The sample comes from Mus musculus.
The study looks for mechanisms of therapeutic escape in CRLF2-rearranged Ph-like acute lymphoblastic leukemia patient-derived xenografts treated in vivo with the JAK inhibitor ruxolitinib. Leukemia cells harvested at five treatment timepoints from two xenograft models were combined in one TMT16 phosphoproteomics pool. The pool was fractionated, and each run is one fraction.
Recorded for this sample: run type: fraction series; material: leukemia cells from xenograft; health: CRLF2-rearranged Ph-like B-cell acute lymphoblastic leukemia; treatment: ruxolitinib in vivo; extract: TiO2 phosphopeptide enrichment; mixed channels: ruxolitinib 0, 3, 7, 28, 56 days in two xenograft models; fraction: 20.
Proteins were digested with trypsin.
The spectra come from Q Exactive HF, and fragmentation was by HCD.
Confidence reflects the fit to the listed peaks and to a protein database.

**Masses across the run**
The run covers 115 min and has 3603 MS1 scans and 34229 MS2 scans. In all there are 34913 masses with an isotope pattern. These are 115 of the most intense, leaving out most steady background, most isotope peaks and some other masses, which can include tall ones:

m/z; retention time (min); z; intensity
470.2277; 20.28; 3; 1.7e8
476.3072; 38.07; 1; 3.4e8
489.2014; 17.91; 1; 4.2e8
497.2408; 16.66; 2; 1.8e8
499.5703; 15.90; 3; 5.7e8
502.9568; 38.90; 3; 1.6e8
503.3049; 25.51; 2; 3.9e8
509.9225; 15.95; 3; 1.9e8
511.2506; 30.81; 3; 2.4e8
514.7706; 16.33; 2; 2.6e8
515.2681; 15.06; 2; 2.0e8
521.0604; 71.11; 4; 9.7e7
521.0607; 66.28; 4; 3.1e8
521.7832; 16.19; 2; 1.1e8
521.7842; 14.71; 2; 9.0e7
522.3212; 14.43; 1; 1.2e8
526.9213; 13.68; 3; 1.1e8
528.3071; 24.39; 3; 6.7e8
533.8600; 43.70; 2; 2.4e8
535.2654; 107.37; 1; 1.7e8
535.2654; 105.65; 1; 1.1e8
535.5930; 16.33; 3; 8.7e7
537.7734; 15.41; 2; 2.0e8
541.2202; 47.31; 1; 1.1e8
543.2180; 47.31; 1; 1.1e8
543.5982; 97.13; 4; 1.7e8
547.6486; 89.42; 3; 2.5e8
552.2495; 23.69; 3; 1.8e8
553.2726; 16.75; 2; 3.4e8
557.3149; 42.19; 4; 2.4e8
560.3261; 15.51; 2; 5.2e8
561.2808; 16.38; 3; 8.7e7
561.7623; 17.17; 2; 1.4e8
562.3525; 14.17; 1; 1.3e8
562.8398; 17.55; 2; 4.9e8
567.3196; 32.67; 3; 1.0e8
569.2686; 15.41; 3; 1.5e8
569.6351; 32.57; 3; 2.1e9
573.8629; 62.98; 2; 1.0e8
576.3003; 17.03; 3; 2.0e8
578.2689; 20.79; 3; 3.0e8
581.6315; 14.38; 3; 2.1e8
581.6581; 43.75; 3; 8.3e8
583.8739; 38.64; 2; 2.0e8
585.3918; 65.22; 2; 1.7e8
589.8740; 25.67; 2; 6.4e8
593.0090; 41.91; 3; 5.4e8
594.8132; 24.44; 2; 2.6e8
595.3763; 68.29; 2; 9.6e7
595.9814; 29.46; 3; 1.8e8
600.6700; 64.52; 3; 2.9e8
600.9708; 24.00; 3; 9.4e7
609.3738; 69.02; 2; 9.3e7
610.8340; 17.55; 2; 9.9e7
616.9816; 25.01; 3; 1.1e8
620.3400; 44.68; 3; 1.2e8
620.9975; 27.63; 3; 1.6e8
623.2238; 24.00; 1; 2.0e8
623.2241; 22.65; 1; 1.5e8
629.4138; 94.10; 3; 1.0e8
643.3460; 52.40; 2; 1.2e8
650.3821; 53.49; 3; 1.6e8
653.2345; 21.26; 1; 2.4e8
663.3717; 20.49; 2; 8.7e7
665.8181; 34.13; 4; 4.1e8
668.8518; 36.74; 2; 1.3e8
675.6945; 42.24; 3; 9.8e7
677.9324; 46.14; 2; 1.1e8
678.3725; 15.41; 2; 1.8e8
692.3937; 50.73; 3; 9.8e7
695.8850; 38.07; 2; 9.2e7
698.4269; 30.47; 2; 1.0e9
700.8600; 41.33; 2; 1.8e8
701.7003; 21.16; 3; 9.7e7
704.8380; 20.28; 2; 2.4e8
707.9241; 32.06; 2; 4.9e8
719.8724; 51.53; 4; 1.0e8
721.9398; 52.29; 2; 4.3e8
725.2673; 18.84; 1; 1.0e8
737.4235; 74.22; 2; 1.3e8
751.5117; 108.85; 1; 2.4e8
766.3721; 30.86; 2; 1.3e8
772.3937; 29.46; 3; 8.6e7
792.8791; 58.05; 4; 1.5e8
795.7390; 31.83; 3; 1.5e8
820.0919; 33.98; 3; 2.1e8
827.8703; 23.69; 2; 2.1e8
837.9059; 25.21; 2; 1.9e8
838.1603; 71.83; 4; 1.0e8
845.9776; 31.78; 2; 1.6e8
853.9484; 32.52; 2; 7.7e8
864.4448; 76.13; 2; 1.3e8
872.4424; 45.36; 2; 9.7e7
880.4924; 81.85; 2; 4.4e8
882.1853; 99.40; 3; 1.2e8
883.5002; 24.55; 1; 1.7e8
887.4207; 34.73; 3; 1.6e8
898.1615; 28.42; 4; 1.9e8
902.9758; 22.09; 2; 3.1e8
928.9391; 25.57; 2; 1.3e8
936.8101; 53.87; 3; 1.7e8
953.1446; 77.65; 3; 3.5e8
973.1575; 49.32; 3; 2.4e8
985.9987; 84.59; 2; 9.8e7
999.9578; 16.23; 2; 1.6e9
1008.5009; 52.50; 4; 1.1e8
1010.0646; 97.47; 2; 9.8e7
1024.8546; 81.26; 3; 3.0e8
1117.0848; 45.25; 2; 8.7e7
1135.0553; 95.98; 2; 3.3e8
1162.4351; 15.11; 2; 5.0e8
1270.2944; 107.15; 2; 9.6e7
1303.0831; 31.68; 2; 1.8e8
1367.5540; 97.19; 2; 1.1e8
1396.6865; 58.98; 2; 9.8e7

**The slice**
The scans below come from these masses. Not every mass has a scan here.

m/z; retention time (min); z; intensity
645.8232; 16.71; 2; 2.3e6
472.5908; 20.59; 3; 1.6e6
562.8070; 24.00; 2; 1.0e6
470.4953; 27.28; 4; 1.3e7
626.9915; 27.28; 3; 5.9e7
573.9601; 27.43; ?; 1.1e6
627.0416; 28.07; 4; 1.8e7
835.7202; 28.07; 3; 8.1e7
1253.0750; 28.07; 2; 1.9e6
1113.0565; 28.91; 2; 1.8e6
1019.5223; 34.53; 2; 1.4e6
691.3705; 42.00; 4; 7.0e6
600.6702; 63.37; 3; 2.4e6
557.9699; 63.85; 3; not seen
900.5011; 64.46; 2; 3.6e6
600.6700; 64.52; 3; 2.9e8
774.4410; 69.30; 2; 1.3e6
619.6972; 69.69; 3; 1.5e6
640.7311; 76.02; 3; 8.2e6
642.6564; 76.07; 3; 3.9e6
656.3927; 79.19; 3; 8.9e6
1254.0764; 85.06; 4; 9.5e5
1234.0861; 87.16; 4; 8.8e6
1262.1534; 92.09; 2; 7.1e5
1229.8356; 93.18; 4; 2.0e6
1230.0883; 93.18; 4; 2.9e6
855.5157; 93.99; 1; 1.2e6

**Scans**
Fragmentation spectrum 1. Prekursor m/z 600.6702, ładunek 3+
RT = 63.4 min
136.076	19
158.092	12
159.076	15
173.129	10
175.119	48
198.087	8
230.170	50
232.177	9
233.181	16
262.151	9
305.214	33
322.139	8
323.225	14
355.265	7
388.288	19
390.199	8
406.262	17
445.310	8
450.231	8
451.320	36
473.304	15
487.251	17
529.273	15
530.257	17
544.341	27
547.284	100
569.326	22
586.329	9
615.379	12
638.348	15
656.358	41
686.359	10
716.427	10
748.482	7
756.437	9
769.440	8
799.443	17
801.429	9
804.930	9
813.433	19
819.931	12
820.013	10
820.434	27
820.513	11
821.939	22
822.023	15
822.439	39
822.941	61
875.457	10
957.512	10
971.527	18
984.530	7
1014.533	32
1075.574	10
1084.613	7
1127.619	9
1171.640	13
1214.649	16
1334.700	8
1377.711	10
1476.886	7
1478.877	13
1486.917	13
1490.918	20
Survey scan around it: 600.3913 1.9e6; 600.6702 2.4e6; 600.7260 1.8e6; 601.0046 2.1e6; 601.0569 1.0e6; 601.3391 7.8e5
Proposed sequence: (tmtpro)-TYSLGSALRPSTSR
Confidence in the match: near certain
Peaks accounted for: [(547.28, "y5"), (175.12, "y1"), (656.36, "b3"), (305.21, "whole tag"), (1014.53, "y10-NH3"), (569.33, "b2"), (136.08, "imm(Y)"), (406.26, "b1"), (799.44, "y7-NH3"), (530.26, "y5-NH3"), (1214.65, "y12-NH3"), (638.35, "b3-H2O"), (529.27, "y5-H2O"), (159.08, "int. SA"), (158.09, "y1-NH3"), (686.36, "y6-NH3"), (1377.71, "y13-NH3"), (957.51, "y9-NH3"), (1127.62, "y11-NH3"), (262.15, "y2"), (804.93, "b13-NH3 2+"), (450.23, "y4"), (769.44, "b4"), (984.53, "b7")]

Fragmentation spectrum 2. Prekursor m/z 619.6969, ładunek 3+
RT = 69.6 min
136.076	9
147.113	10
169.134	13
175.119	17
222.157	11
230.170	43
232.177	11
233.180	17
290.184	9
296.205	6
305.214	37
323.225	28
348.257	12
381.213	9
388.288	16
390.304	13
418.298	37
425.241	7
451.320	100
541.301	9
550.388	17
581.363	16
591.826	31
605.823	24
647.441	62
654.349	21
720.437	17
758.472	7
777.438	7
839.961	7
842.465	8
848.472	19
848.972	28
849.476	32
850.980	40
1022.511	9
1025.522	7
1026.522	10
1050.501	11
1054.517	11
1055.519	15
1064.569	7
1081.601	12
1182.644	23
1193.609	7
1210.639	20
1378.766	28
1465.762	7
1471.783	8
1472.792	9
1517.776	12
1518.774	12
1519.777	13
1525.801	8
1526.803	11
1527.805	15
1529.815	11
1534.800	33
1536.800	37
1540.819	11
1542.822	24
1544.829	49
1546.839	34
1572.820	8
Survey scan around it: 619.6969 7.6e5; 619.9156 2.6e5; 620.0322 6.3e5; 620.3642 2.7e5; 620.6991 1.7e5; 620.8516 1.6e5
Proposed sequence: (tmtpro)-LYRETNEPVK(tmtpro)
Confidence in the match: near certain
Peaks accounted for: [(451.32, "y1"), (647.44, "y3"), (418.30, "b1"), (305.21, "whole tag"), (849.48, "b4-NH3"), (605.82, "b7 2+"), (1182.64, "a7"), (654.35, "b8 2+"), (1210.64, "b7"), (550.39, "y2"), (720.44, "b3-NH3"), (581.36, "b2"), (390.30, "a1"), (1081.60, "b6"), (136.08, "imm(Y)"), (541.30, "b6 2+"), (1064.57, "b6-NH3"), (425.24, "b4-NH3 2+"), (1193.61, "b7-NH3"), (758.47, "y4-H2O")]

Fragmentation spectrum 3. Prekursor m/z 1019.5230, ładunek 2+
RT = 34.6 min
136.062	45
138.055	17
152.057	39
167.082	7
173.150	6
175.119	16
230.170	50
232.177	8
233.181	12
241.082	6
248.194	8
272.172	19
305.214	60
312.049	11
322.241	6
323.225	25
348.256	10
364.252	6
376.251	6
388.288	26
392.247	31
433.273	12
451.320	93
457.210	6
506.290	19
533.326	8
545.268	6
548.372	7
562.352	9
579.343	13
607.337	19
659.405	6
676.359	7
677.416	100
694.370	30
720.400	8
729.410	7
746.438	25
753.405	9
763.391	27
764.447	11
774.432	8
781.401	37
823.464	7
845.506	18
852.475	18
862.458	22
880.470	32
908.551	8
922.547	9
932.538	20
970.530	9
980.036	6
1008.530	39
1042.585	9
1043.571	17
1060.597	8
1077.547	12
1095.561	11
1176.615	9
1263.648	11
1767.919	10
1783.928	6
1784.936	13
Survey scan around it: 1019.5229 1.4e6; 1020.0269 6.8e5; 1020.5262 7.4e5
Proposed sequence: (tmtpro)-SNTSSVQSVS(ph)PEK(tmtpro)
Confidence in the match: near certain
Peaks accounted for: [(677.42, "y3"), (451.32, "y1"), (305.21, "whole tag"), (1008.53, "b7"), (781.40, "b5"), (880.47, "b6"), (392.25, "b1"), (694.37, "b4"), (763.39, "b5-H2O"), (746.44, "y4-H3PO4"), (862.46, "b6-H2O"), (932.54, "y6-H3PO4"), (607.34, "b3"), (506.29, "b2"), (845.51, "y5-H3PO4"), (852.48, "a6"), (579.34, "a3"), (1077.55, "b8-H2O"), (1263.65, "b10-H3PO4"), (1095.56, "b8"), (753.41, "a5"), (970.53, "precursor-H3PO4 2+"), (1176.62, "b9-H2O"), (562.35, "y2-H2O"), (1060.60, "y7-H3PO4"), (676.36, "b4-H2O"), (659.41, "y3-H2O"), (364.25, "a1")]

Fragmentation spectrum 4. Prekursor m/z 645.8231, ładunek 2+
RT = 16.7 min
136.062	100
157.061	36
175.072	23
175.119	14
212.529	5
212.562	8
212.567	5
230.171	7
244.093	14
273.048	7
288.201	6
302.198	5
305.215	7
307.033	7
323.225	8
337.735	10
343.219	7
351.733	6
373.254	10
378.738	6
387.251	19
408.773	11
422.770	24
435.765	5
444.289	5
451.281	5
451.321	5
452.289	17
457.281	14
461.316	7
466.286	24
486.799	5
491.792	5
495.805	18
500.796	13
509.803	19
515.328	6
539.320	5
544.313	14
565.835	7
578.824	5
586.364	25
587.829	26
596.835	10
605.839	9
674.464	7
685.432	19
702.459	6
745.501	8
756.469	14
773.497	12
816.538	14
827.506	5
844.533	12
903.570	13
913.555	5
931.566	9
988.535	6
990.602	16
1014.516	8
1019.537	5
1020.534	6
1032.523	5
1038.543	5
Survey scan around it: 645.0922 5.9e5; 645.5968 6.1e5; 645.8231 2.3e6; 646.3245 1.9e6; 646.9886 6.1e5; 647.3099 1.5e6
Proposed sequence: (tmtpro)-RAAVAASSS(ph)S
Confidence in the match: near certain
Peaks accounted for: [(586.36, "b3-NH3"), (422.77, "b6 2+"), (466.29, "b7 2+"), (175.07, "y2-H3PO4"), (685.43, "b4-NH3"), (387.25, "b5 2+"), (509.80, "b8 2+"), (756.47, "b5-NH3"), (816.54, "a6"), (457.28, "b7-H2O 2+"), (544.31, "b9-H3PO4 2+"), (500.80, "b8-H2O 2+"), (903.57, "a7"), (844.53, "b6"), (773.50, "b5"), (596.84, "precursor-H3PO4 2+"), (931.57, "b7"), (745.50, "a5"), (273.05, "y2"), (674.46, "a4"), (305.22, "whole tag"), (461.32, "b1"), (378.74, "b5-NH3 2+"), (702.46, "b4"), (515.33, "b2-NH3"), (913.56, "b7-H2O"), (827.51, "b6-NH3")]

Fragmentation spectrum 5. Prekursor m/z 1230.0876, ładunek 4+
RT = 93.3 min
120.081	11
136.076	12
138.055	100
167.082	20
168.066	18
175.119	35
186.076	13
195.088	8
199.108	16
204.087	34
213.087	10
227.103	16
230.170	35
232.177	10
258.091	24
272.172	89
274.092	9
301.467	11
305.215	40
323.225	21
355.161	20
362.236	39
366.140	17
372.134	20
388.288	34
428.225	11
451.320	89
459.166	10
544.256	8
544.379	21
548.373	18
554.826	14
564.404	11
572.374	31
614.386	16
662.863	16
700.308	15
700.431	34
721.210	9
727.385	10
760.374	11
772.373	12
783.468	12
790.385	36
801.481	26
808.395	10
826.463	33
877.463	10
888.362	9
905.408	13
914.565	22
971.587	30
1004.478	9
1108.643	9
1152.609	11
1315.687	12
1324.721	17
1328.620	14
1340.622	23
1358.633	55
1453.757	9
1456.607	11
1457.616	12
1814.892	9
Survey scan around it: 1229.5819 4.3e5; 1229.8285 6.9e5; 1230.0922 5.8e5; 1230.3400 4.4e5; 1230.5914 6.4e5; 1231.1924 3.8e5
Proposed sequence: (tmtpro)-GPIQTLGHTDESASDK(tmtpro)GPTQMPC(cam)NSLQPEQVDSFQSS(ph)PR as its M+2 isotope
Confidence in the match: likely
Also possible: (tmtpro)-GPIQTLGHTDESASDK(tmtpro)GPTQMPC(cam)NSLQPEQVDSFQS(ph)SPR as its M+2 isotope, long shot
Too few site-determining ions to place the modification firmly.
Fragments explained for the leading candidate: [(272.17, "y2"), (1358.63, "y12-H3PO4"), (305.22, "whole tag"), (362.24, "b1"), (790.39, "y7-H3PO4"), (175.12, "y1"), (700.43, "b4"), (572.37, "b3"), (971.59, "b7"), (801.48, "b5"), (258.09, "int. PC(cam)"), (914.57, "b6"), (544.38, "a3"), (355.16, "int. QPE"), (372.13, "int. PC(cam)N"), (1324.72, "b10"), (662.86, "b10 2+"), (199.11, "int. PT"), (227.10, "int. PE"), (700.31, "int. PC(cam)NSLQ"), (554.83, "b8 2+"), (905.41, "y8-H3PO4"), (783.47, "b5-H2O"), (1457.62, "y12 isotope"), (1456.61, "y12"), (120.08, "imm(F)"), (428.23, "y4-H3PO4"), (727.39, "b11 2+"), (459.17, "int. PC(cam)NS"), (1453.76, "b11"), (1004.48, "y9-H3PO4"), (888.36, "y7"), (1108.64, "b8"), (195.09, "int. GH")]

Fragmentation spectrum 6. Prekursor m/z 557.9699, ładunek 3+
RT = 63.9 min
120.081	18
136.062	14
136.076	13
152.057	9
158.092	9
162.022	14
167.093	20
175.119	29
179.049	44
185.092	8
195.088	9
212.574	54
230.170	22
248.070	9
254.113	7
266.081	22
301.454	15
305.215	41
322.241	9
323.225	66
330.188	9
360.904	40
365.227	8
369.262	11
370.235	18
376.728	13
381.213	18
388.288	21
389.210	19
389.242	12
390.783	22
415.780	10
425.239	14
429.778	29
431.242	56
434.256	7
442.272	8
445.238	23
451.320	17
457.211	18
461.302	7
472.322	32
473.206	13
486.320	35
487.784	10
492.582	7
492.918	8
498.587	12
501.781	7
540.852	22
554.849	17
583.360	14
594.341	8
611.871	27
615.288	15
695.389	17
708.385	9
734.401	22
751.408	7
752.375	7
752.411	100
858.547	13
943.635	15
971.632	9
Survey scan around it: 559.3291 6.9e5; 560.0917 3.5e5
Proposed sequence: (tmtpro)-RVLGQLHGGPSSC(cam)
Confidence in the match: near certain
Peaks accounted for: [(179.05, "y1"), (305.22, "whole tag"), (486.32, "b6 2+"), (429.78, "b5 2+"), (611.87, "b9 2+"), (266.08, "y2"), (554.85, "b7 2+"), (943.64, "a6"), (583.36, "b8 2+"), (858.55, "b5"), (971.63, "b6"), (248.07, "y2-H2O")]

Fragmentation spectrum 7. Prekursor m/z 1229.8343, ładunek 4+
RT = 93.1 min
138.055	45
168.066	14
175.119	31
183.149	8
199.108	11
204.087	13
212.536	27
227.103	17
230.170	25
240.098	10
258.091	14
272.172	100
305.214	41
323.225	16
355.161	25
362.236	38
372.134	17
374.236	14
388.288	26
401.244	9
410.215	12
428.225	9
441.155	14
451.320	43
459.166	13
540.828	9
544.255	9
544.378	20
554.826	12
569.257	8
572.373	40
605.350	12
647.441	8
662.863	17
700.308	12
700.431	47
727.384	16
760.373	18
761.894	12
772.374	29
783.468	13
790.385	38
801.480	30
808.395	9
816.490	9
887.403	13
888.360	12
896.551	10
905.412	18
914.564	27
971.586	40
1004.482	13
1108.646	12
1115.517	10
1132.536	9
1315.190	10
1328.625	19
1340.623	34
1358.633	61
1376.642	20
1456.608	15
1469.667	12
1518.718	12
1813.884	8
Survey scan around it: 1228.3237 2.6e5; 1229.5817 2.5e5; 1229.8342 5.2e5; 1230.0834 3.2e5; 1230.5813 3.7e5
Proposed sequence: (tmtpro)-GPIQTLGHTDESASDK(tmtpro)GPTQMPC(cam)NSLQPEQVDSFQSS(ph)PR as its M+1 isotope
Confidence in the match: very likely
Also possible: (tmtpro)-GPIQTLGHTDESASDK(tmtpro)GPTQMPC(cam)NSLQPEQVDSFQS(ph)SPR as its M+1 isotope, long shot
Too few site-determining ions to place the modification firmly.
Fragments explained for the leading candidate: [(272.17, "y2"), (1358.63, "y12-H3PO4"), (700.43, "b4"), (305.21, "whole tag"), (971.59, "b7"), (572.37, "b3"), (790.39, "y7-H3PO4"), (362.24, "b1"), (175.12, "y1"), (801.48, "b5"), (914.56, "b6"), (355.16, "int. QPE"), (544.38, "a3"), (905.41, "y8-H3PO4"), (662.86, "b10 2+"), (372.13, "int. PC(cam)N"), (227.10, "int. PE"), (727.38, "b11 2+"), (1456.61, "y12"), (258.09, "int. PC(cam)"), (1004.48, "y9-H3PO4"), (459.17, "int. PC(cam)NS"), (783.47, "b5-H2O"), (700.31, "int. PC(cam)NSLQ"), (605.35, "b9 2+"), (554.83, "b8 2+"), (1108.65, "b8"), (761.89, "b12-H2O 2+"), (888.36, "y7"), (199.11, "int. PT"), (1315.19, "b20 2+"), (896.55, "b6-H2O"), (1132.54, "y10-H3PO4"), (428.23, "y4-H3PO4"), (1813.88, "b15"), (569.26, "int. PEQVD")]

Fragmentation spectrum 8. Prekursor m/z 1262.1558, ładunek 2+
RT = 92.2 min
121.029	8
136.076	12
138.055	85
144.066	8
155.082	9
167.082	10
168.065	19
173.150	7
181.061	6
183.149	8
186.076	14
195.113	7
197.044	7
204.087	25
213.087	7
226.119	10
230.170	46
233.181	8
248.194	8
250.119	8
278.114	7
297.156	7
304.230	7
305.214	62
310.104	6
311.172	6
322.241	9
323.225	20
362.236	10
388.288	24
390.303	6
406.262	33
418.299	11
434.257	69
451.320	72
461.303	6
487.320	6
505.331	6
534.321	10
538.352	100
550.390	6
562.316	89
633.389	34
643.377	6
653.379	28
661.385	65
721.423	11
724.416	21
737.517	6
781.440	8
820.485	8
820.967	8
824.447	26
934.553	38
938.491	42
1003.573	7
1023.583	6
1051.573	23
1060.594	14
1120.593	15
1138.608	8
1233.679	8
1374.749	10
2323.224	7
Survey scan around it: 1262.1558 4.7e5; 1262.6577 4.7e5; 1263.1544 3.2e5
Proposed sequence: (tmtpro)-EQVYNISINGS(ph)PLADSK(tmtpro)
Confidence in the match: near certain
Peaks accounted for: [(538.35, "y2"), (562.32, "b2"), (451.32, "y1"), (434.26, "b1"), (661.39, "b3"), (305.21, "whole tag"), (938.49, "b5"), (934.55, "y6"), (633.39, "a3"), (406.26, "a1"), (653.38, "y3"), (824.45, "b4"), (1051.57, "b6"), (724.42, "y4"), (1120.59, "b7-H2O"), (1060.59, "y8-H3PO4"), (136.08, "imm(Y)"), (534.32, "a2"), (1374.75, "y11-H3PO4"), (1233.68, "b8-H2O"), (250.12, "int. YN-CO"), (1138.61, "b7"), (1003.57, "y7-H3PO4"), (278.11, "int. YN"), (643.38, "b3-H2O"), (1023.58, "a6")]

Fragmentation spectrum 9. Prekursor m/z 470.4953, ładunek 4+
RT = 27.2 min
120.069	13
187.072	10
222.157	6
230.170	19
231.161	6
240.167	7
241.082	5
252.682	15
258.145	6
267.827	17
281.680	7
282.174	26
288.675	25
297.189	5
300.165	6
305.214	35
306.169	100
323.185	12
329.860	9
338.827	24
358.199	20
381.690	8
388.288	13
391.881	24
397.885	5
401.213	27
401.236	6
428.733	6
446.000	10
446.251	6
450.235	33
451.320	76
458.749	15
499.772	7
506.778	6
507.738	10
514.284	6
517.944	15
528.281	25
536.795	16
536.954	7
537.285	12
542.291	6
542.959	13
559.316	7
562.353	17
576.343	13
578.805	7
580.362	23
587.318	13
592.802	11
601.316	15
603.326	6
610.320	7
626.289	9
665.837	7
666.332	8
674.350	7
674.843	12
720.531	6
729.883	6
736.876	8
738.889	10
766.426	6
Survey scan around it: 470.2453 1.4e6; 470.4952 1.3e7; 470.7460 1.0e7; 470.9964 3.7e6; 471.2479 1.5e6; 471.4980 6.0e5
Proposed sequence: (tmtpro)-RDS(ph)RDVGEEK(tmtpro)
Confidence in the match: near certain
Peaks accounted for: [(451.32, "y1"), (305.21, "whole tag"), (282.17, "y2-NH3 2+"), (288.68, "b2 2+"), (338.83, "b5 3+"), (580.36, "y2"), (562.35, "y2-H2O"), (536.80, "b7-H3PO4 2+"), (458.75, "b5-H3PO4 2+"), (601.32, "b8-H3PO4 2+"), (576.34, "b2"), (323.19, "b3-H3PO4 2+"), (446.00, "precursor-H3PO4 4+"), (507.74, "b5 2+"), (665.84, "b9-H3PO4 2+"), (559.32, "b2-NH3"), (281.68, "y2-H2O 2+"), (766.43, "y4"), (231.16, "b1 2+"), (401.24, "b4-H3PO4 2+"), (603.33, "y8-H3PO4 2+"), (446.25, "precursor-H3PO4 4+ isotope")]

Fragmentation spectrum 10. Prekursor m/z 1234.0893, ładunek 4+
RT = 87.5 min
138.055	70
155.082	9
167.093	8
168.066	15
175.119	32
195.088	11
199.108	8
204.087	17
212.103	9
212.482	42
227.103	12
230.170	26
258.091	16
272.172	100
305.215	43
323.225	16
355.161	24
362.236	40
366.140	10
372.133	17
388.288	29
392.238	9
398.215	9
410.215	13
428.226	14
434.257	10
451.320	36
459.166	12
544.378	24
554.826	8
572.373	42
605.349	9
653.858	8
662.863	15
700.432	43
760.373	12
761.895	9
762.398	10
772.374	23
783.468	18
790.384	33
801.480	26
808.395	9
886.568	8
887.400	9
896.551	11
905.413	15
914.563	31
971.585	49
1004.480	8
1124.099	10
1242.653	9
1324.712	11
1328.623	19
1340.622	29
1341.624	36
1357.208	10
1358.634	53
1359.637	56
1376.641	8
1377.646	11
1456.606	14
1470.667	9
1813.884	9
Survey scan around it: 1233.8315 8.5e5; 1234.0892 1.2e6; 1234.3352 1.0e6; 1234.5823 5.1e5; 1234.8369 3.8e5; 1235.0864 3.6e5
Proposed sequence: (tmtpro)-GPIQTLGHTDESASDK(tmtpro)GPTQM(ox)PC(cam)NSLQPEQVDSFQSS(ph)PR as its M+2 isotope
Confidence in the match: toss-up
Also possible: (tmtpro)-GPIQTLGHTDESASDK(tmtpro)GPTQM(ox)PC(cam)NSLQPEQVDSFQS(ph)SPR as its M+2 isotope, long shot; (tmtpro)-GPIQTLGHTDESASDK(tmtpro)GP(ox)TQMPC(cam)NSLQPEQVDSFQSS(ph)PR as its M+2 isotope, long shot; (tmtpro)-GPIQTLGHTDESASDK(tmtpro)GPTQMP(ox)C(cam)NSLQPEQVDSFQSS(ph)PR as its M+2 isotope, long shot
Too few site-determining ions to place the modification firmly.
Fragments explained for the leading candidate: [(272.17, "y2"), (1359.64, "y12-H3PO4 isotope"), (1358.63, "y12-H3PO4"), (971.59, "b7"), (700.43, "b4"), (305.22, "whole tag"), (572.37, "b3"), (362.24, "b1"), (790.38, "y7-H3PO4"), (175.12, "y1"), (914.56, "b6"), (801.48, "b5"), (355.16, "int. QPE"), (544.38, "a3"), (783.47, "b5-H2O"), (372.13, "int. PC(cam)N"), (258.09, "int. PC(cam)"), (905.41, "y8-H3PO4"), (662.86, "b10 2+"), (1456.61, "y12"), (428.23, "y4-H3PO4"), (227.10, "int. PE"), (459.17, "int. PC(cam)NS"), (896.55, "b6-H2O"), (195.09, "int. GH"), (1324.71, "b10"), (762.40, "b12-H2O 2+ isotope"), (605.35, "b9 2+"), (761.90, "b12-H2O 2+"), (1813.88, "b15"), (1242.65, "b19-NH3 2+"), (155.08, "int. GP"), (1004.48, "y9-H3PO4"), (167.09, "int. GH-CO"), (554.83, "b8 2+"), (886.57, "a6"), (653.86, "b10-H2O 2+"), (199.11, "int. PT")]

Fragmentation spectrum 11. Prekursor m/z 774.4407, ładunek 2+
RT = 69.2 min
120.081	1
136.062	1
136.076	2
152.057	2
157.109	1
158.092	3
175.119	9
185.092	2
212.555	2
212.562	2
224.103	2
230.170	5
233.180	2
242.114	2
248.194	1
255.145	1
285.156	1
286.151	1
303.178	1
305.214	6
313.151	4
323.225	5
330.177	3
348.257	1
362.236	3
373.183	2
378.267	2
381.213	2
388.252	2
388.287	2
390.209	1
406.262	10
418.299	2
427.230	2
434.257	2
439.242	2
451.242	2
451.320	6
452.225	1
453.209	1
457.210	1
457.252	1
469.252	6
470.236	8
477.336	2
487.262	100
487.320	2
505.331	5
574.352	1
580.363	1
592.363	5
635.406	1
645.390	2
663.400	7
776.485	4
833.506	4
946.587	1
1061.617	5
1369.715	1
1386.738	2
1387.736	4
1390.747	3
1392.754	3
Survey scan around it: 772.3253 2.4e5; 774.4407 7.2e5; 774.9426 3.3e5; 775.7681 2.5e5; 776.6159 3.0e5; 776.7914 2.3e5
Proposed sequence: (tmtpro)-TVSALGLDPSGAR
Confidence in the match: near certain
Peaks accounted for: [(487.26, "y5"), (406.26, "b1"), (175.12, "y1"), (470.24, "y5-NH3"), (663.40, "b4"), (469.25, "y5-H2O"), (305.21, "whole tag"), (592.36, "b3"), (1061.62, "b8"), (505.33, "b2"), (833.51, "b6"), (313.15, "int. PSGA"), (776.49, "b5"), (158.09, "y1-NH3"), (645.39, "b4-H2O"), (242.11, "int. PSG"), (373.18, "y4-NH3"), (378.27, "a1"), (477.34, "a2"), (185.09, "int. PS"), (487.32, "b2-H2O"), (224.10, "int. PSG-H2O"), (635.41, "a4"), (286.15, "y3-NH3"), (574.35, "b3-H2O"), (303.18, "y3"), (157.11, "y1-H2O"), (390.21, "y4"), (946.59, "b7")]

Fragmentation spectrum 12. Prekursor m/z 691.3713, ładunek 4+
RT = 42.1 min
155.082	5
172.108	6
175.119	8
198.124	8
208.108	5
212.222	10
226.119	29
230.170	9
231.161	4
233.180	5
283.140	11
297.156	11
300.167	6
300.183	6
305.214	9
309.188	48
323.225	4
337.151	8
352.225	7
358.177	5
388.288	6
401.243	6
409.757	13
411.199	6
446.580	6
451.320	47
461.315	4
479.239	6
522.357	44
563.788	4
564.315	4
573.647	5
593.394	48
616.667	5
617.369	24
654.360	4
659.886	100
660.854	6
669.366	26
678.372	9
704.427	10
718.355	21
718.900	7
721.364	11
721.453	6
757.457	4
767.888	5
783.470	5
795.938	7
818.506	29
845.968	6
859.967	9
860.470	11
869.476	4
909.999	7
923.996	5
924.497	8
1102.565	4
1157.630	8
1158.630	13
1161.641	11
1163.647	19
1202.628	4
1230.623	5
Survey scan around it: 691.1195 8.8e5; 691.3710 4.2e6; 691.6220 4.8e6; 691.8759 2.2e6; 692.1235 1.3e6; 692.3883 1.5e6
Proposed sequence: none found

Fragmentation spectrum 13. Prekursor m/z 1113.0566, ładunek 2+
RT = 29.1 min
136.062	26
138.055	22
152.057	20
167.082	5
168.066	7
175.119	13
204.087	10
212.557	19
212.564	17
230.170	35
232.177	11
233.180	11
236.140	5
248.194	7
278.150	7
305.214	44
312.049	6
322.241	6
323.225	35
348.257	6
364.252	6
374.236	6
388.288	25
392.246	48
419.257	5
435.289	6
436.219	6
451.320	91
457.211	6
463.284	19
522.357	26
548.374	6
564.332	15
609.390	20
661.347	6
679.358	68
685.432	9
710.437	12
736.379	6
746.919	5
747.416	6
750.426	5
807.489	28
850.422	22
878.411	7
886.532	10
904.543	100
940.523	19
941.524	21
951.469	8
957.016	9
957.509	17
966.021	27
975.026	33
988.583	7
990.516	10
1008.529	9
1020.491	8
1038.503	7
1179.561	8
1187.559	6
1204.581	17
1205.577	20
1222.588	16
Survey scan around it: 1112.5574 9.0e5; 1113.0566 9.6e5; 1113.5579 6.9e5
Proposed sequence: (tmtpro)-SATDGNTSTT(ph)PPTSAK(tmtpro) as its M+1 isotope
Confidence in the match: very likely
Also possible: (tmtpro)-SATDGNTST(ph)TPPTSAK(tmtpro) as its M+1 isotope, long shot
Too few site-determining ions to place the modification firmly.
Fragments explained for the leading candidate: [(904.54, "y6"), (451.32, "y1"), (679.36, "b4"), (392.25, "b1"), (305.21, "whole tag"), (807.49, "y5"), (522.36, "y2"), (850.42, "b6"), (609.39, "y3"), (463.28, "b2"), (1222.59, "b10-H3PO4"), (564.33, "b3"), (710.44, "y4"), (886.53, "y6-H2O"), (951.47, "b7"), (1020.49, "b8-H2O"), (1038.50, "b8"), (435.29, "a2"), (364.25, "a1"), (736.38, "b5"), (661.35, "b4-H2O")]

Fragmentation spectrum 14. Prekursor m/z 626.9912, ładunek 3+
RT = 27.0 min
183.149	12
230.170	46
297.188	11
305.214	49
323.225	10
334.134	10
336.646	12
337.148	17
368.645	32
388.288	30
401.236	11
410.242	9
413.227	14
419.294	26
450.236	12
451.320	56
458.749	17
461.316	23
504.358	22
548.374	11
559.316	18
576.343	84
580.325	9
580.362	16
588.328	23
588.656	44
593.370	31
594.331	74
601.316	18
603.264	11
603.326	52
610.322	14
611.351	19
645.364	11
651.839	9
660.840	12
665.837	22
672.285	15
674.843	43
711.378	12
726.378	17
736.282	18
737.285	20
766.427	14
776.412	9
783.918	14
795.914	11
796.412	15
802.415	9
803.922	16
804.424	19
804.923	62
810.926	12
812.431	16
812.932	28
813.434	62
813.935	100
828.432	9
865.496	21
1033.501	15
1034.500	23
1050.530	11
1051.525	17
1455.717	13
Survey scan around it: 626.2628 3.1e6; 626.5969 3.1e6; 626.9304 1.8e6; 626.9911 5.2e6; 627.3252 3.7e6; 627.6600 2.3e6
Same neutral mass as scan 9, in a different charge state and at about the same time. Recurring here: scan 9's b2, y1, y2 and y4.
Proposed sequence: (tmtpro)-RDS(ph)RDVGEEK(tmtpro)
Confidence in the match: near certain
Peaks accounted for: [(576.34, "b2"), (594.33, "precursor-H3PO4 3+"), (451.32, "y1"), (603.33, "y8-H3PO4 2+"), (305.21, "whole tag"), (461.32, "b1"), (665.84, "b9-H3PO4 2+"), (865.50, "y5"), (601.32, "b8-H3PO4 2+"), (559.32, "b2-NH3"), (458.75, "b5-H3PO4 2+"), (580.36, "y2"), (766.43, "y4"), (660.84, "y9-H3PO4 2+"), (645.36, "b3-H3PO4"), (401.24, "b4-H3PO4 2+")]

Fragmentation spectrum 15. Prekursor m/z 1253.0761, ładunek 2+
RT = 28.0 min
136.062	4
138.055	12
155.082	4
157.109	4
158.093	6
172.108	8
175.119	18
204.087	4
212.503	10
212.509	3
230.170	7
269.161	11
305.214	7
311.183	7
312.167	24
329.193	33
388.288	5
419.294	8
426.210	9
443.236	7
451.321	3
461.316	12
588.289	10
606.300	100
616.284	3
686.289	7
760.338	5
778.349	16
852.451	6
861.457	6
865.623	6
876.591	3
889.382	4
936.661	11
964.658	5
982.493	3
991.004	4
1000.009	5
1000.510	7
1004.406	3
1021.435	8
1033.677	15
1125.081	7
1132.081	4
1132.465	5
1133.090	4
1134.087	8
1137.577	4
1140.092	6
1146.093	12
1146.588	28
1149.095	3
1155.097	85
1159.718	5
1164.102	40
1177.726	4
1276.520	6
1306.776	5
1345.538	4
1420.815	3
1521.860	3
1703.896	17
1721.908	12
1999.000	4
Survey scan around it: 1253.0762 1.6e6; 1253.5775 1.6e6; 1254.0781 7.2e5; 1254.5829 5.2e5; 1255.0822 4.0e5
Proposed sequence: (tmtpro)-RK(tmtpro)AS(ph)GS(ph)ENEGDYNPGR
Confidence in the match: near certain
Peaks accounted for: [(606.30, "y5"), (329.19, "y3"), (312.17, "y3-NH3"), (175.12, "y1"), (778.35, "y7"), (1033.68, "b4-H3PO4"), (461.32, "b1"), (936.66, "a3"), (426.21, "y4-NH3"), (1021.44, "y9"), (443.24, "y4"), (311.18, "y3-H2O"), (305.21, "whole tag"), (1276.52, "y12-H3PO4"), (158.09, "y1-NH3"), (865.62, "a2"), (1132.47, "y10-H2O"), (964.66, "b3"), (760.34, "y7-H2O"), (155.08, "int. PG"), (889.38, "y8-H2O"), (157.11, "y1-H2O"), (1004.41, "y9-NH3"), (876.59, "b2-NH3")]

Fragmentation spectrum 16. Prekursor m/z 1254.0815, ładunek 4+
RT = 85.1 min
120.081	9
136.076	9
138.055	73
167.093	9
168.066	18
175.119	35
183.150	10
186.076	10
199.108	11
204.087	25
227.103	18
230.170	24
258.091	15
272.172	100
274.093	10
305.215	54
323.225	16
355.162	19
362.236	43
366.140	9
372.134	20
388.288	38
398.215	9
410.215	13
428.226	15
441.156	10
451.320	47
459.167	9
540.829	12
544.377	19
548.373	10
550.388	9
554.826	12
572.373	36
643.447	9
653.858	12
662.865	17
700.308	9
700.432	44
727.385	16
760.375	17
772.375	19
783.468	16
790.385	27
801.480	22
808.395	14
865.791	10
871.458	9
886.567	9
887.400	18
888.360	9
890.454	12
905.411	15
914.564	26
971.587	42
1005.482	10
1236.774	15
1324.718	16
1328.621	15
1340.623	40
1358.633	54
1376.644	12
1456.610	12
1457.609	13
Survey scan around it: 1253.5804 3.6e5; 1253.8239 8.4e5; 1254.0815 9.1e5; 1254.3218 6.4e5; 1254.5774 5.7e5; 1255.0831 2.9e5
Proposed sequence: (tmtpro)-GPIQTLGHTDESAS(ph)DK(tmtpro)GPTQM(ox)PC(cam)NSLQPEQVDSFQSS(ph)PR as its M+2 isotope
Confidence in the match: long shot
Also possible: (tmtpro)-GPIQTLGHTDESASDK(tmtpro)GPTQM(ox)PC(cam)NS(ph)LQPEQVDSFQSS(ph)PR as its M+2 isotope, long shot; (tmtpro)-GPIQTLGHTDES(ph)ASDK(tmtpro)GPTQM(ox)PC(cam)NSLQPEQVDSFQSS(ph)PR as its M+2 isotope, long shot; (tmtpro)-GPIQTLGHTDESASDK(tmtpro)GPT(ph)QM(ox)PC(cam)NSLQPEQVDSFQSS(ph)PR as its M+2 isotope, long shot
Too few site-determining ions to place the modification firmly.
Fragments explained for the leading candidate: [(272.17, "y2"), (1358.63, "y12-H3PO4"), (305.22, "whole tag"), (700.43, "b4"), (362.24, "b1"), (971.59, "b7"), (572.37, "b3"), (175.12, "y1"), (790.39, "y7-H3PO4"), (914.56, "b6"), (801.48, "b5"), (372.13, "int. PC(cam)N"), (355.16, "int. QPE"), (544.38, "a3"), (227.10, "int. PE"), (662.87, "b10 2+"), (783.47, "b5-H2O"), (727.39, "b11 2+"), (1324.72, "b10"), (905.41, "y8-H3PO4"), (258.09, "int. PC(cam)"), (428.23, "y4-H3PO4"), (1457.61, "y12 isotope"), (554.83, "b8 2+"), (1456.61, "y12"), (653.86, "b10-H2O 2+"), (199.11, "int. PT"), (459.17, "int. PC(cam)NS"), (700.31, "int. PC(cam)NSLQ"), (120.08, "imm(F)"), (888.36, "y7"), (886.57, "a6")]

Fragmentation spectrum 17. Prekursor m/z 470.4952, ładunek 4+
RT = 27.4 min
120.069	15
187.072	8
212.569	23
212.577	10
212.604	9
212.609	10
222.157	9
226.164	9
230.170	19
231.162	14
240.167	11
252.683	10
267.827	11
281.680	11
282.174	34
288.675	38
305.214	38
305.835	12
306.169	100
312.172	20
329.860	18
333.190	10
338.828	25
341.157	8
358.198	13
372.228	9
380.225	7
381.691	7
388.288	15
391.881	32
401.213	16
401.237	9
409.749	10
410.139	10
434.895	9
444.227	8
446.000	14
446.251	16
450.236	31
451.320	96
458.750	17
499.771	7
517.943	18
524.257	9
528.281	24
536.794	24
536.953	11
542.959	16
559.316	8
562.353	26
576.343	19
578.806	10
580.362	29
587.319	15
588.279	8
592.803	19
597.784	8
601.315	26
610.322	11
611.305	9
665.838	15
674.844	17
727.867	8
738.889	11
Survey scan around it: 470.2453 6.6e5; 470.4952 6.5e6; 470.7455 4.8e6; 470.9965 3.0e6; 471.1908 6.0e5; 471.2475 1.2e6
The same neutral mass as scan 14, in a different charge state and at about the same time. Shared peaks include that scan's b2, y1 and y2.
Proposed sequence: (tmtpro)-RDS(ph)RDVGEEK(tmtpro)
Confidence in the match: near certain
Peaks accounted for: [(451.32, "y1"), (305.21, "whole tag"), (288.68, "b2 2+"), (282.17, "y2-NH3 2+"), (580.36, "y2"), (601.32, "b8-H3PO4 2+"), (562.35, "y2-H2O"), (338.83, "b5 3+"), (536.79, "b7-H3PO4 2+"), (576.34, "b2"), (458.75, "b5-H3PO4 2+"), (446.25, "precursor-H3PO4 4+ isotope"), (665.84, "b9-H3PO4 2+"), (446.00, "precursor-H3PO4 4+"), (231.16, "b1 2+"), (281.68, "y2-H2O 2+"), (226.16, "y1 2+"), (401.24, "b4-H3PO4 2+"), (559.32, "b2-NH3")]

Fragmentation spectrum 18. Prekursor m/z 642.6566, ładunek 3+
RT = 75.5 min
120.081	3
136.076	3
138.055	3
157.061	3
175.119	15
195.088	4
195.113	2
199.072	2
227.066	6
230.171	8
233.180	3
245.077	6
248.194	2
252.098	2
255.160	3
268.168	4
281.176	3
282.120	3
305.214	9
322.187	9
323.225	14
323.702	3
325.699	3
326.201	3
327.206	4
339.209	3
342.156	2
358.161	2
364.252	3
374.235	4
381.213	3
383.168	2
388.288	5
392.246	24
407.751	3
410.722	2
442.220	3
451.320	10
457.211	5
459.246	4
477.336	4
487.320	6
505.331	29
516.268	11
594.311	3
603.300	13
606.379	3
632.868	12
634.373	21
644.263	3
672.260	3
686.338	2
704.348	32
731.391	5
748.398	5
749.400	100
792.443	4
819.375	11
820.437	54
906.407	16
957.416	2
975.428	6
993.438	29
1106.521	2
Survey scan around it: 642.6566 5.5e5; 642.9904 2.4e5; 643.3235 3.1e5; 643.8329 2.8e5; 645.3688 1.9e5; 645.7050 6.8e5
Proposed sequence: (tmtpro)-SLEDALSSDTSGHFR
Confidence in the match: near certain
Peaks accounted for: [(749.40, "b4"), (820.44, "b5"), (704.35, "y6"), (993.44, "y9"), (505.33, "b2"), (392.25, "b1"), (634.37, "b3"), (906.41, "y8"), (175.12, "y1"), (603.30, "y5"), (516.27, "y4"), (819.38, "y7"), (322.19, "y2"), (305.21, "whole tag"), (227.07, "int. ED-H2O"), (487.32, "b2-H2O"), (245.08, "int. ED"), (975.43, "y9-H2O"), (731.39, "b4-H2O"), (459.25, "y3"), (792.44, "a5"), (195.09, "int. GH"), (477.34, "a2"), (120.08, "imm(F)"), (364.25, "a1"), (282.12, "int. SGH"), (606.38, "a3"), (442.22, "y3-NH3"), (686.34, "y6-H2O"), (1106.52, "y10"), (358.16, "int. LED"), (342.16, "int. GHF"), (383.17, "int. TSGH")]

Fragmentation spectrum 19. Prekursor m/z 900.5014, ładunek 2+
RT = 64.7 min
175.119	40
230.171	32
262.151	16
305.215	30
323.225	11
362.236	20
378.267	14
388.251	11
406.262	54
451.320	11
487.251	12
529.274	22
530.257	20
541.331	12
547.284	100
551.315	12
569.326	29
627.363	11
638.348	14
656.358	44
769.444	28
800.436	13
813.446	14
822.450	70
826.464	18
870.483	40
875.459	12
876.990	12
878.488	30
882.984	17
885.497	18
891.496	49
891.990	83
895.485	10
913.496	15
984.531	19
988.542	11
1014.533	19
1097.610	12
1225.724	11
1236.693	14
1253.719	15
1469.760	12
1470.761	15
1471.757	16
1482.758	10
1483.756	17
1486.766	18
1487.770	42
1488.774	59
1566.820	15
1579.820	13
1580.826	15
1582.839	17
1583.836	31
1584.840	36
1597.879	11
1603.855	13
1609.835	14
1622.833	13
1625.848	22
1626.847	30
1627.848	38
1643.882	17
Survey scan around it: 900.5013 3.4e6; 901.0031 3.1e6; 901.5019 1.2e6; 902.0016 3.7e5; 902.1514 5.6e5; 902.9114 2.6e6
Same neutral mass as scan 1, in a different charge state. The peaks in common include that scan's b1, b2, b3, b4, b7, y1, y2 and y5.
Proposed sequence: (tmtpro)-TYSLGSALRPSTSR
Confidence in the match: near certain
Peaks accounted for: [(547.28, "y5"), (891.99, "precursor-NH3 2+"), (406.26, "b1"), (891.50, "precursor-H2O 2+"), (656.36, "b3"), (870.48, "y8-NH3"), (175.12, "y1"), (305.22, "whole tag"), (569.33, "b2"), (769.44, "b4"), (529.27, "y5-H2O"), (530.26, "y5-NH3"), (984.53, "b7"), (1014.53, "y10-NH3"), (826.46, "b5"), (885.50, "a6"), (262.15, "y2"), (1253.72, "b9"), (913.50, "b6"), (1236.69, "b9-NH3"), (638.35, "b3-H2O"), (813.45, "b13 2+"), (378.27, "a1"), (541.33, "a2"), (551.32, "b2-H2O"), (1097.61, "b8"), (627.36, "b9 2+"), (1225.72, "a9"), (895.49, "b6-H2O")]

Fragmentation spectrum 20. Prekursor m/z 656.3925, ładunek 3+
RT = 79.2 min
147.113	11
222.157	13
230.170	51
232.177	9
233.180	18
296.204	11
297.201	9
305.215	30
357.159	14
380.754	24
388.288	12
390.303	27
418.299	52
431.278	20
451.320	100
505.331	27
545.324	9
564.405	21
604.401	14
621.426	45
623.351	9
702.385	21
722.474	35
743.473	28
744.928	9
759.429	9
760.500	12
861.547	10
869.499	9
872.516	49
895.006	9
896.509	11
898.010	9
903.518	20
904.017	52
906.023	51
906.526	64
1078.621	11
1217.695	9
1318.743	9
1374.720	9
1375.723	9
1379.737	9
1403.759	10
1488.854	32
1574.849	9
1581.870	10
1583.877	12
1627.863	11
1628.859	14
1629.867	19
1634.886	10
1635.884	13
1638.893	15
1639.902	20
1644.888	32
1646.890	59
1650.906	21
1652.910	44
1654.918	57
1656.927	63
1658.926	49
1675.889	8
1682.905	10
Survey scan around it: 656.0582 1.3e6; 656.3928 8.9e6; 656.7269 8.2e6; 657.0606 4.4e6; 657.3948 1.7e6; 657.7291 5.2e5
Proposed sequence: (tmtpro)-ISVREPMQTGIK(tmtpro)
Confidence in the match: near certain
Peaks accounted for: [(451.32, "y1"), (418.30, "b1"), (872.52, "b5-NH3"), (621.43, "y3"), (722.47, "y4"), (305.22, "whole tag"), (743.47, "b4-NH3"), (390.30, "a1"), (505.33, "b2"), (380.75, "b4 2+"), (702.39, "b10 2+"), (564.41, "y2"), (357.16, "int. PMQ"), (604.40, "b3"), (760.50, "b4"), (1078.62, "y7"), (1403.76, "b10"), (623.35, "b8 2+")]

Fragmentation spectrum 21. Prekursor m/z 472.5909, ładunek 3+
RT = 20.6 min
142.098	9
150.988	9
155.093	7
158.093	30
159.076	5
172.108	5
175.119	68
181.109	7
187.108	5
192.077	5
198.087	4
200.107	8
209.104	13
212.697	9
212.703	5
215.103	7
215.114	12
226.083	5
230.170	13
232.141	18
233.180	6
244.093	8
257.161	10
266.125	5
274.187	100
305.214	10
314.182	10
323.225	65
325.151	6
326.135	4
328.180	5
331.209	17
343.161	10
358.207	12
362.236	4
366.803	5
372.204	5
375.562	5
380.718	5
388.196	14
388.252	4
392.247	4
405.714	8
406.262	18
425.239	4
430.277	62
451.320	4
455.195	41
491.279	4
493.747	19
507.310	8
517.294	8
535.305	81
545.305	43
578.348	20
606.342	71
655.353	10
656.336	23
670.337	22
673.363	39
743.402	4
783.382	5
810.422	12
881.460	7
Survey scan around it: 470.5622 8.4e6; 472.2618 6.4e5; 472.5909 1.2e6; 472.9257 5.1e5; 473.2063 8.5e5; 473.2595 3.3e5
Proposed sequence: (tmtpro)-TEAHQDVVGR
Confidence in the match: near certain
Peaks accounted for: [(535.31, "b2"), (606.34, "b3"), (175.12, "y1"), (430.28, "y4"), (545.31, "y5"), (673.36, "y6"), (158.09, "y1-NH3"), (656.34, "y6-NH3"), (578.35, "a3"), (493.75, "b6 2+"), (406.26, "b1"), (232.14, "y2"), (331.21, "y3"), (209.10, "int. AH"), (215.11, "y2-NH3"), (810.42, "y7"), (655.35, "y6-H2O"), (314.18, "y3-NH3"), (343.16, "int. QDV"), (305.21, "whole tag"), (244.09, "int. QD"), (507.31, "a2"), (405.71, "y7 2+"), (517.29, "b2-H2O"), (215.10, "int. DV"), (181.11, "int. AH-CO"), (881.46, "y8"), (372.20, "b4 2+"), (328.18, "y6-H2O 2+"), (266.13, "int. HQ"), (187.11, "int. DV-CO"), (743.40, "b4")]

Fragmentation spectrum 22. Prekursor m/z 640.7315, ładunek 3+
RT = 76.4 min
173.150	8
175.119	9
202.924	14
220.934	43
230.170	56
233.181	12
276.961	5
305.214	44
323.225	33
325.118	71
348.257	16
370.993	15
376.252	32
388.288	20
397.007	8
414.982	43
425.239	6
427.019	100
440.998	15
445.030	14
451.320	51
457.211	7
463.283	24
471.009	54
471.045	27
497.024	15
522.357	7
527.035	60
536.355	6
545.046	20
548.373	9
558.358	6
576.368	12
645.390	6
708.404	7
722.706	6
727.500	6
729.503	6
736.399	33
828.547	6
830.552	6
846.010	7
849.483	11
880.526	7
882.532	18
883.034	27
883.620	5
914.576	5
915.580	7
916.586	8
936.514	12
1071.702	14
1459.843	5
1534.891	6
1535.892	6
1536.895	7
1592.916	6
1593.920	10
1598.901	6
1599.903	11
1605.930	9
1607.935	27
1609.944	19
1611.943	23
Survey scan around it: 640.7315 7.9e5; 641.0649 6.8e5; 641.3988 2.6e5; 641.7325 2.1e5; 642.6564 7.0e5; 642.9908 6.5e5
Proposed sequence: (tmtpro)-ASLC(cam)ISTK(tmtpro)K(tmtpro)
Confidence in the match: near certain
Peaks accounted for: [(451.32, "y1"), (305.21, "whole tag"), (736.40, "b4"), (376.25, "b1"), (463.28, "b2"), (348.26, "a1"), (1071.70, "y4"), (936.51, "b6"), (576.37, "b3"), (849.48, "b5"), (548.37, "a3"), (708.40, "a4"), (536.36, "y4 2+"), (558.36, "b3-H2O"), (883.62, "y2")]

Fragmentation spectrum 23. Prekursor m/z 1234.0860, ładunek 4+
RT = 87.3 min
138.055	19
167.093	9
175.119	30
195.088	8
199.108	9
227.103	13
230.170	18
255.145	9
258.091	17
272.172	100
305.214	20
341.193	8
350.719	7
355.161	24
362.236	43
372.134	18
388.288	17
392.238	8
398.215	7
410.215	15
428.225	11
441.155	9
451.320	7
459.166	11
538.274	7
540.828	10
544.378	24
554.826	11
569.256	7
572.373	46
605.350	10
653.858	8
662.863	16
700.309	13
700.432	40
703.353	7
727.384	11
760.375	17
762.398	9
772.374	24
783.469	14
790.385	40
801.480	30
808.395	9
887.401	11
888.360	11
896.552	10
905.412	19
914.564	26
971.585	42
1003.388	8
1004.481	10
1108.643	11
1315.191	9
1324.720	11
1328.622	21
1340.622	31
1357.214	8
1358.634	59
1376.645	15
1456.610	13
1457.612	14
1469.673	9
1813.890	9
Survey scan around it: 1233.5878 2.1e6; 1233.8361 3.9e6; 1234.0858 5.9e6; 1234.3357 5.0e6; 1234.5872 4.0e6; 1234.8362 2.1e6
Proposed sequence: (tmtpro)-GPIQTLGHTDESASDK(tmtpro)GPTQM(ox)PC(cam)NSLQPEQVDSFQSS(ph)PR as its M+2 isotope
Confidence in the match: very likely
Peaks accounted for: [(272.17, "y2"), (1358.63, "y12-H3PO4"), (572.37, "b3"), (362.24, "b1"), (971.59, "b7"), (700.43, "b4"), (790.39, "y7-H3PO4"), (801.48, "b5"), (175.12, "y1"), (914.56, "b6"), (355.16, "int. QPE"), (544.38, "a3"), (305.21, "whole tag"), (905.41, "y8-H3PO4"), (372.13, "int. PC(cam)N"), (258.09, "int. PC(cam)"), (662.86, "b10 2+"), (783.47, "b5-H2O"), (1457.61, "y12 isotope"), (227.10, "int. PE"), (700.31, "int. PC(cam)NSLQ"), (1456.61, "y12"), (1324.72, "b10"), (428.23, "y4-H3PO4"), (1108.64, "b8"), (459.17, "int. PC(cam)NS"), (888.36, "y7"), (727.38, "b11 2+"), (554.83, "b8 2+"), (896.55, "b6-H2O"), (1004.48, "y9-H3PO4"), (605.35, "b9 2+"), (167.09, "int. GH-CO"), (1315.19, "b20 2+"), (199.11, "int. PT"), (1813.89, "b15"), (255.15, "y2-NH3"), (653.86, "b10-H2O 2+"), (341.19, "y3-H3PO4"), (195.09, "int. GH"), (1003.39, "y8"), (569.26, "int. PEQVD"), (703.35, "y6-H3PO4")]

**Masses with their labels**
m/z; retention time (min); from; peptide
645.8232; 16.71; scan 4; (tmtpro)-RAAVAASSS(ph)S
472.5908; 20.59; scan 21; (tmtpro)-TEAHQDVVGR
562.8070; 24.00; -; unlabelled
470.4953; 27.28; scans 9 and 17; (tmtpro)-RDS(ph)RDVGEEK(tmtpro)
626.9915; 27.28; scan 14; (tmtpro)-RDS(ph)RDVGEEK(tmtpro)
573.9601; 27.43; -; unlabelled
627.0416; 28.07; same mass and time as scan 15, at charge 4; (tmtpro)-RK(tmtpro)AS(ph)GS(ph)ENEGDYNPGR
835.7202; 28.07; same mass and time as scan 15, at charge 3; (tmtpro)-RK(tmtpro)AS(ph)GS(ph)ENEGDYNPGR
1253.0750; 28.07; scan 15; (tmtpro)-RK(tmtpro)AS(ph)GS(ph)ENEGDYNPGR
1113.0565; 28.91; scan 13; (tmtpro)-SATDGNTSTT(ph)PPTSAK(tmtpro) as its M+1 isotope (site uncertain)
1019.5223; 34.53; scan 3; (tmtpro)-SNTSSVQSVS(ph)PEK(tmtpro)
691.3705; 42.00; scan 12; unlabelled
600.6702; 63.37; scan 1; (tmtpro)-TYSLGSALRPSTSR
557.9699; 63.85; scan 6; (tmtpro)-RVLGQLHGGPSSC(cam)
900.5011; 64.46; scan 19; (tmtpro)-TYSLGSALRPSTSR
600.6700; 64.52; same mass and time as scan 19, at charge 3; (tmtpro)-TYSLGSALRPSTSR
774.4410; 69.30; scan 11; (tmtpro)-TVSALGLDPSGAR
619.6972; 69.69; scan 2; (tmtpro)-LYRETNEPVK(tmtpro)
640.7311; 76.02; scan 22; (tmtpro)-ASLC(cam)ISTK(tmtpro)K(tmtpro)
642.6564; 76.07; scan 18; (tmtpro)-SLEDALSSDTSGHFR
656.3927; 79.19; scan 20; (tmtpro)-ISVREPMQTGIK(tmtpro)
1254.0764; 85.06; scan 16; (tmtpro)-GPIQTLGHTDESAS(ph)DK(tmtpro)GPTQM(ox)PC(cam)NSLQPEQVDSFQSS(ph)PR as its M+2 isotope (only a guess)
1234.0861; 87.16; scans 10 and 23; (tmtpro)-GPIQTLGHTDESASDK(tmtpro)GPTQM(ox)PC(cam)NSLQPEQVDSFQSS(ph)PR as its M+2 isotope
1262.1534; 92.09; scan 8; (tmtpro)-EQVYNISINGS(ph)PLADSK(tmtpro)
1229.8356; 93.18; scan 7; (tmtpro)-GPIQTLGHTDESASDK(tmtpro)GPTQMPC(cam)NSLQPEQVDSFQSS(ph)PR as its M+1 isotope (site uncertain)
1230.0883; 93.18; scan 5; (tmtpro)-GPIQTLGHTDESASDK(tmtpro)GPTQMPC(cam)NSLQPEQVDSFQSS(ph)PR as its M+2 isotope (site uncertain)
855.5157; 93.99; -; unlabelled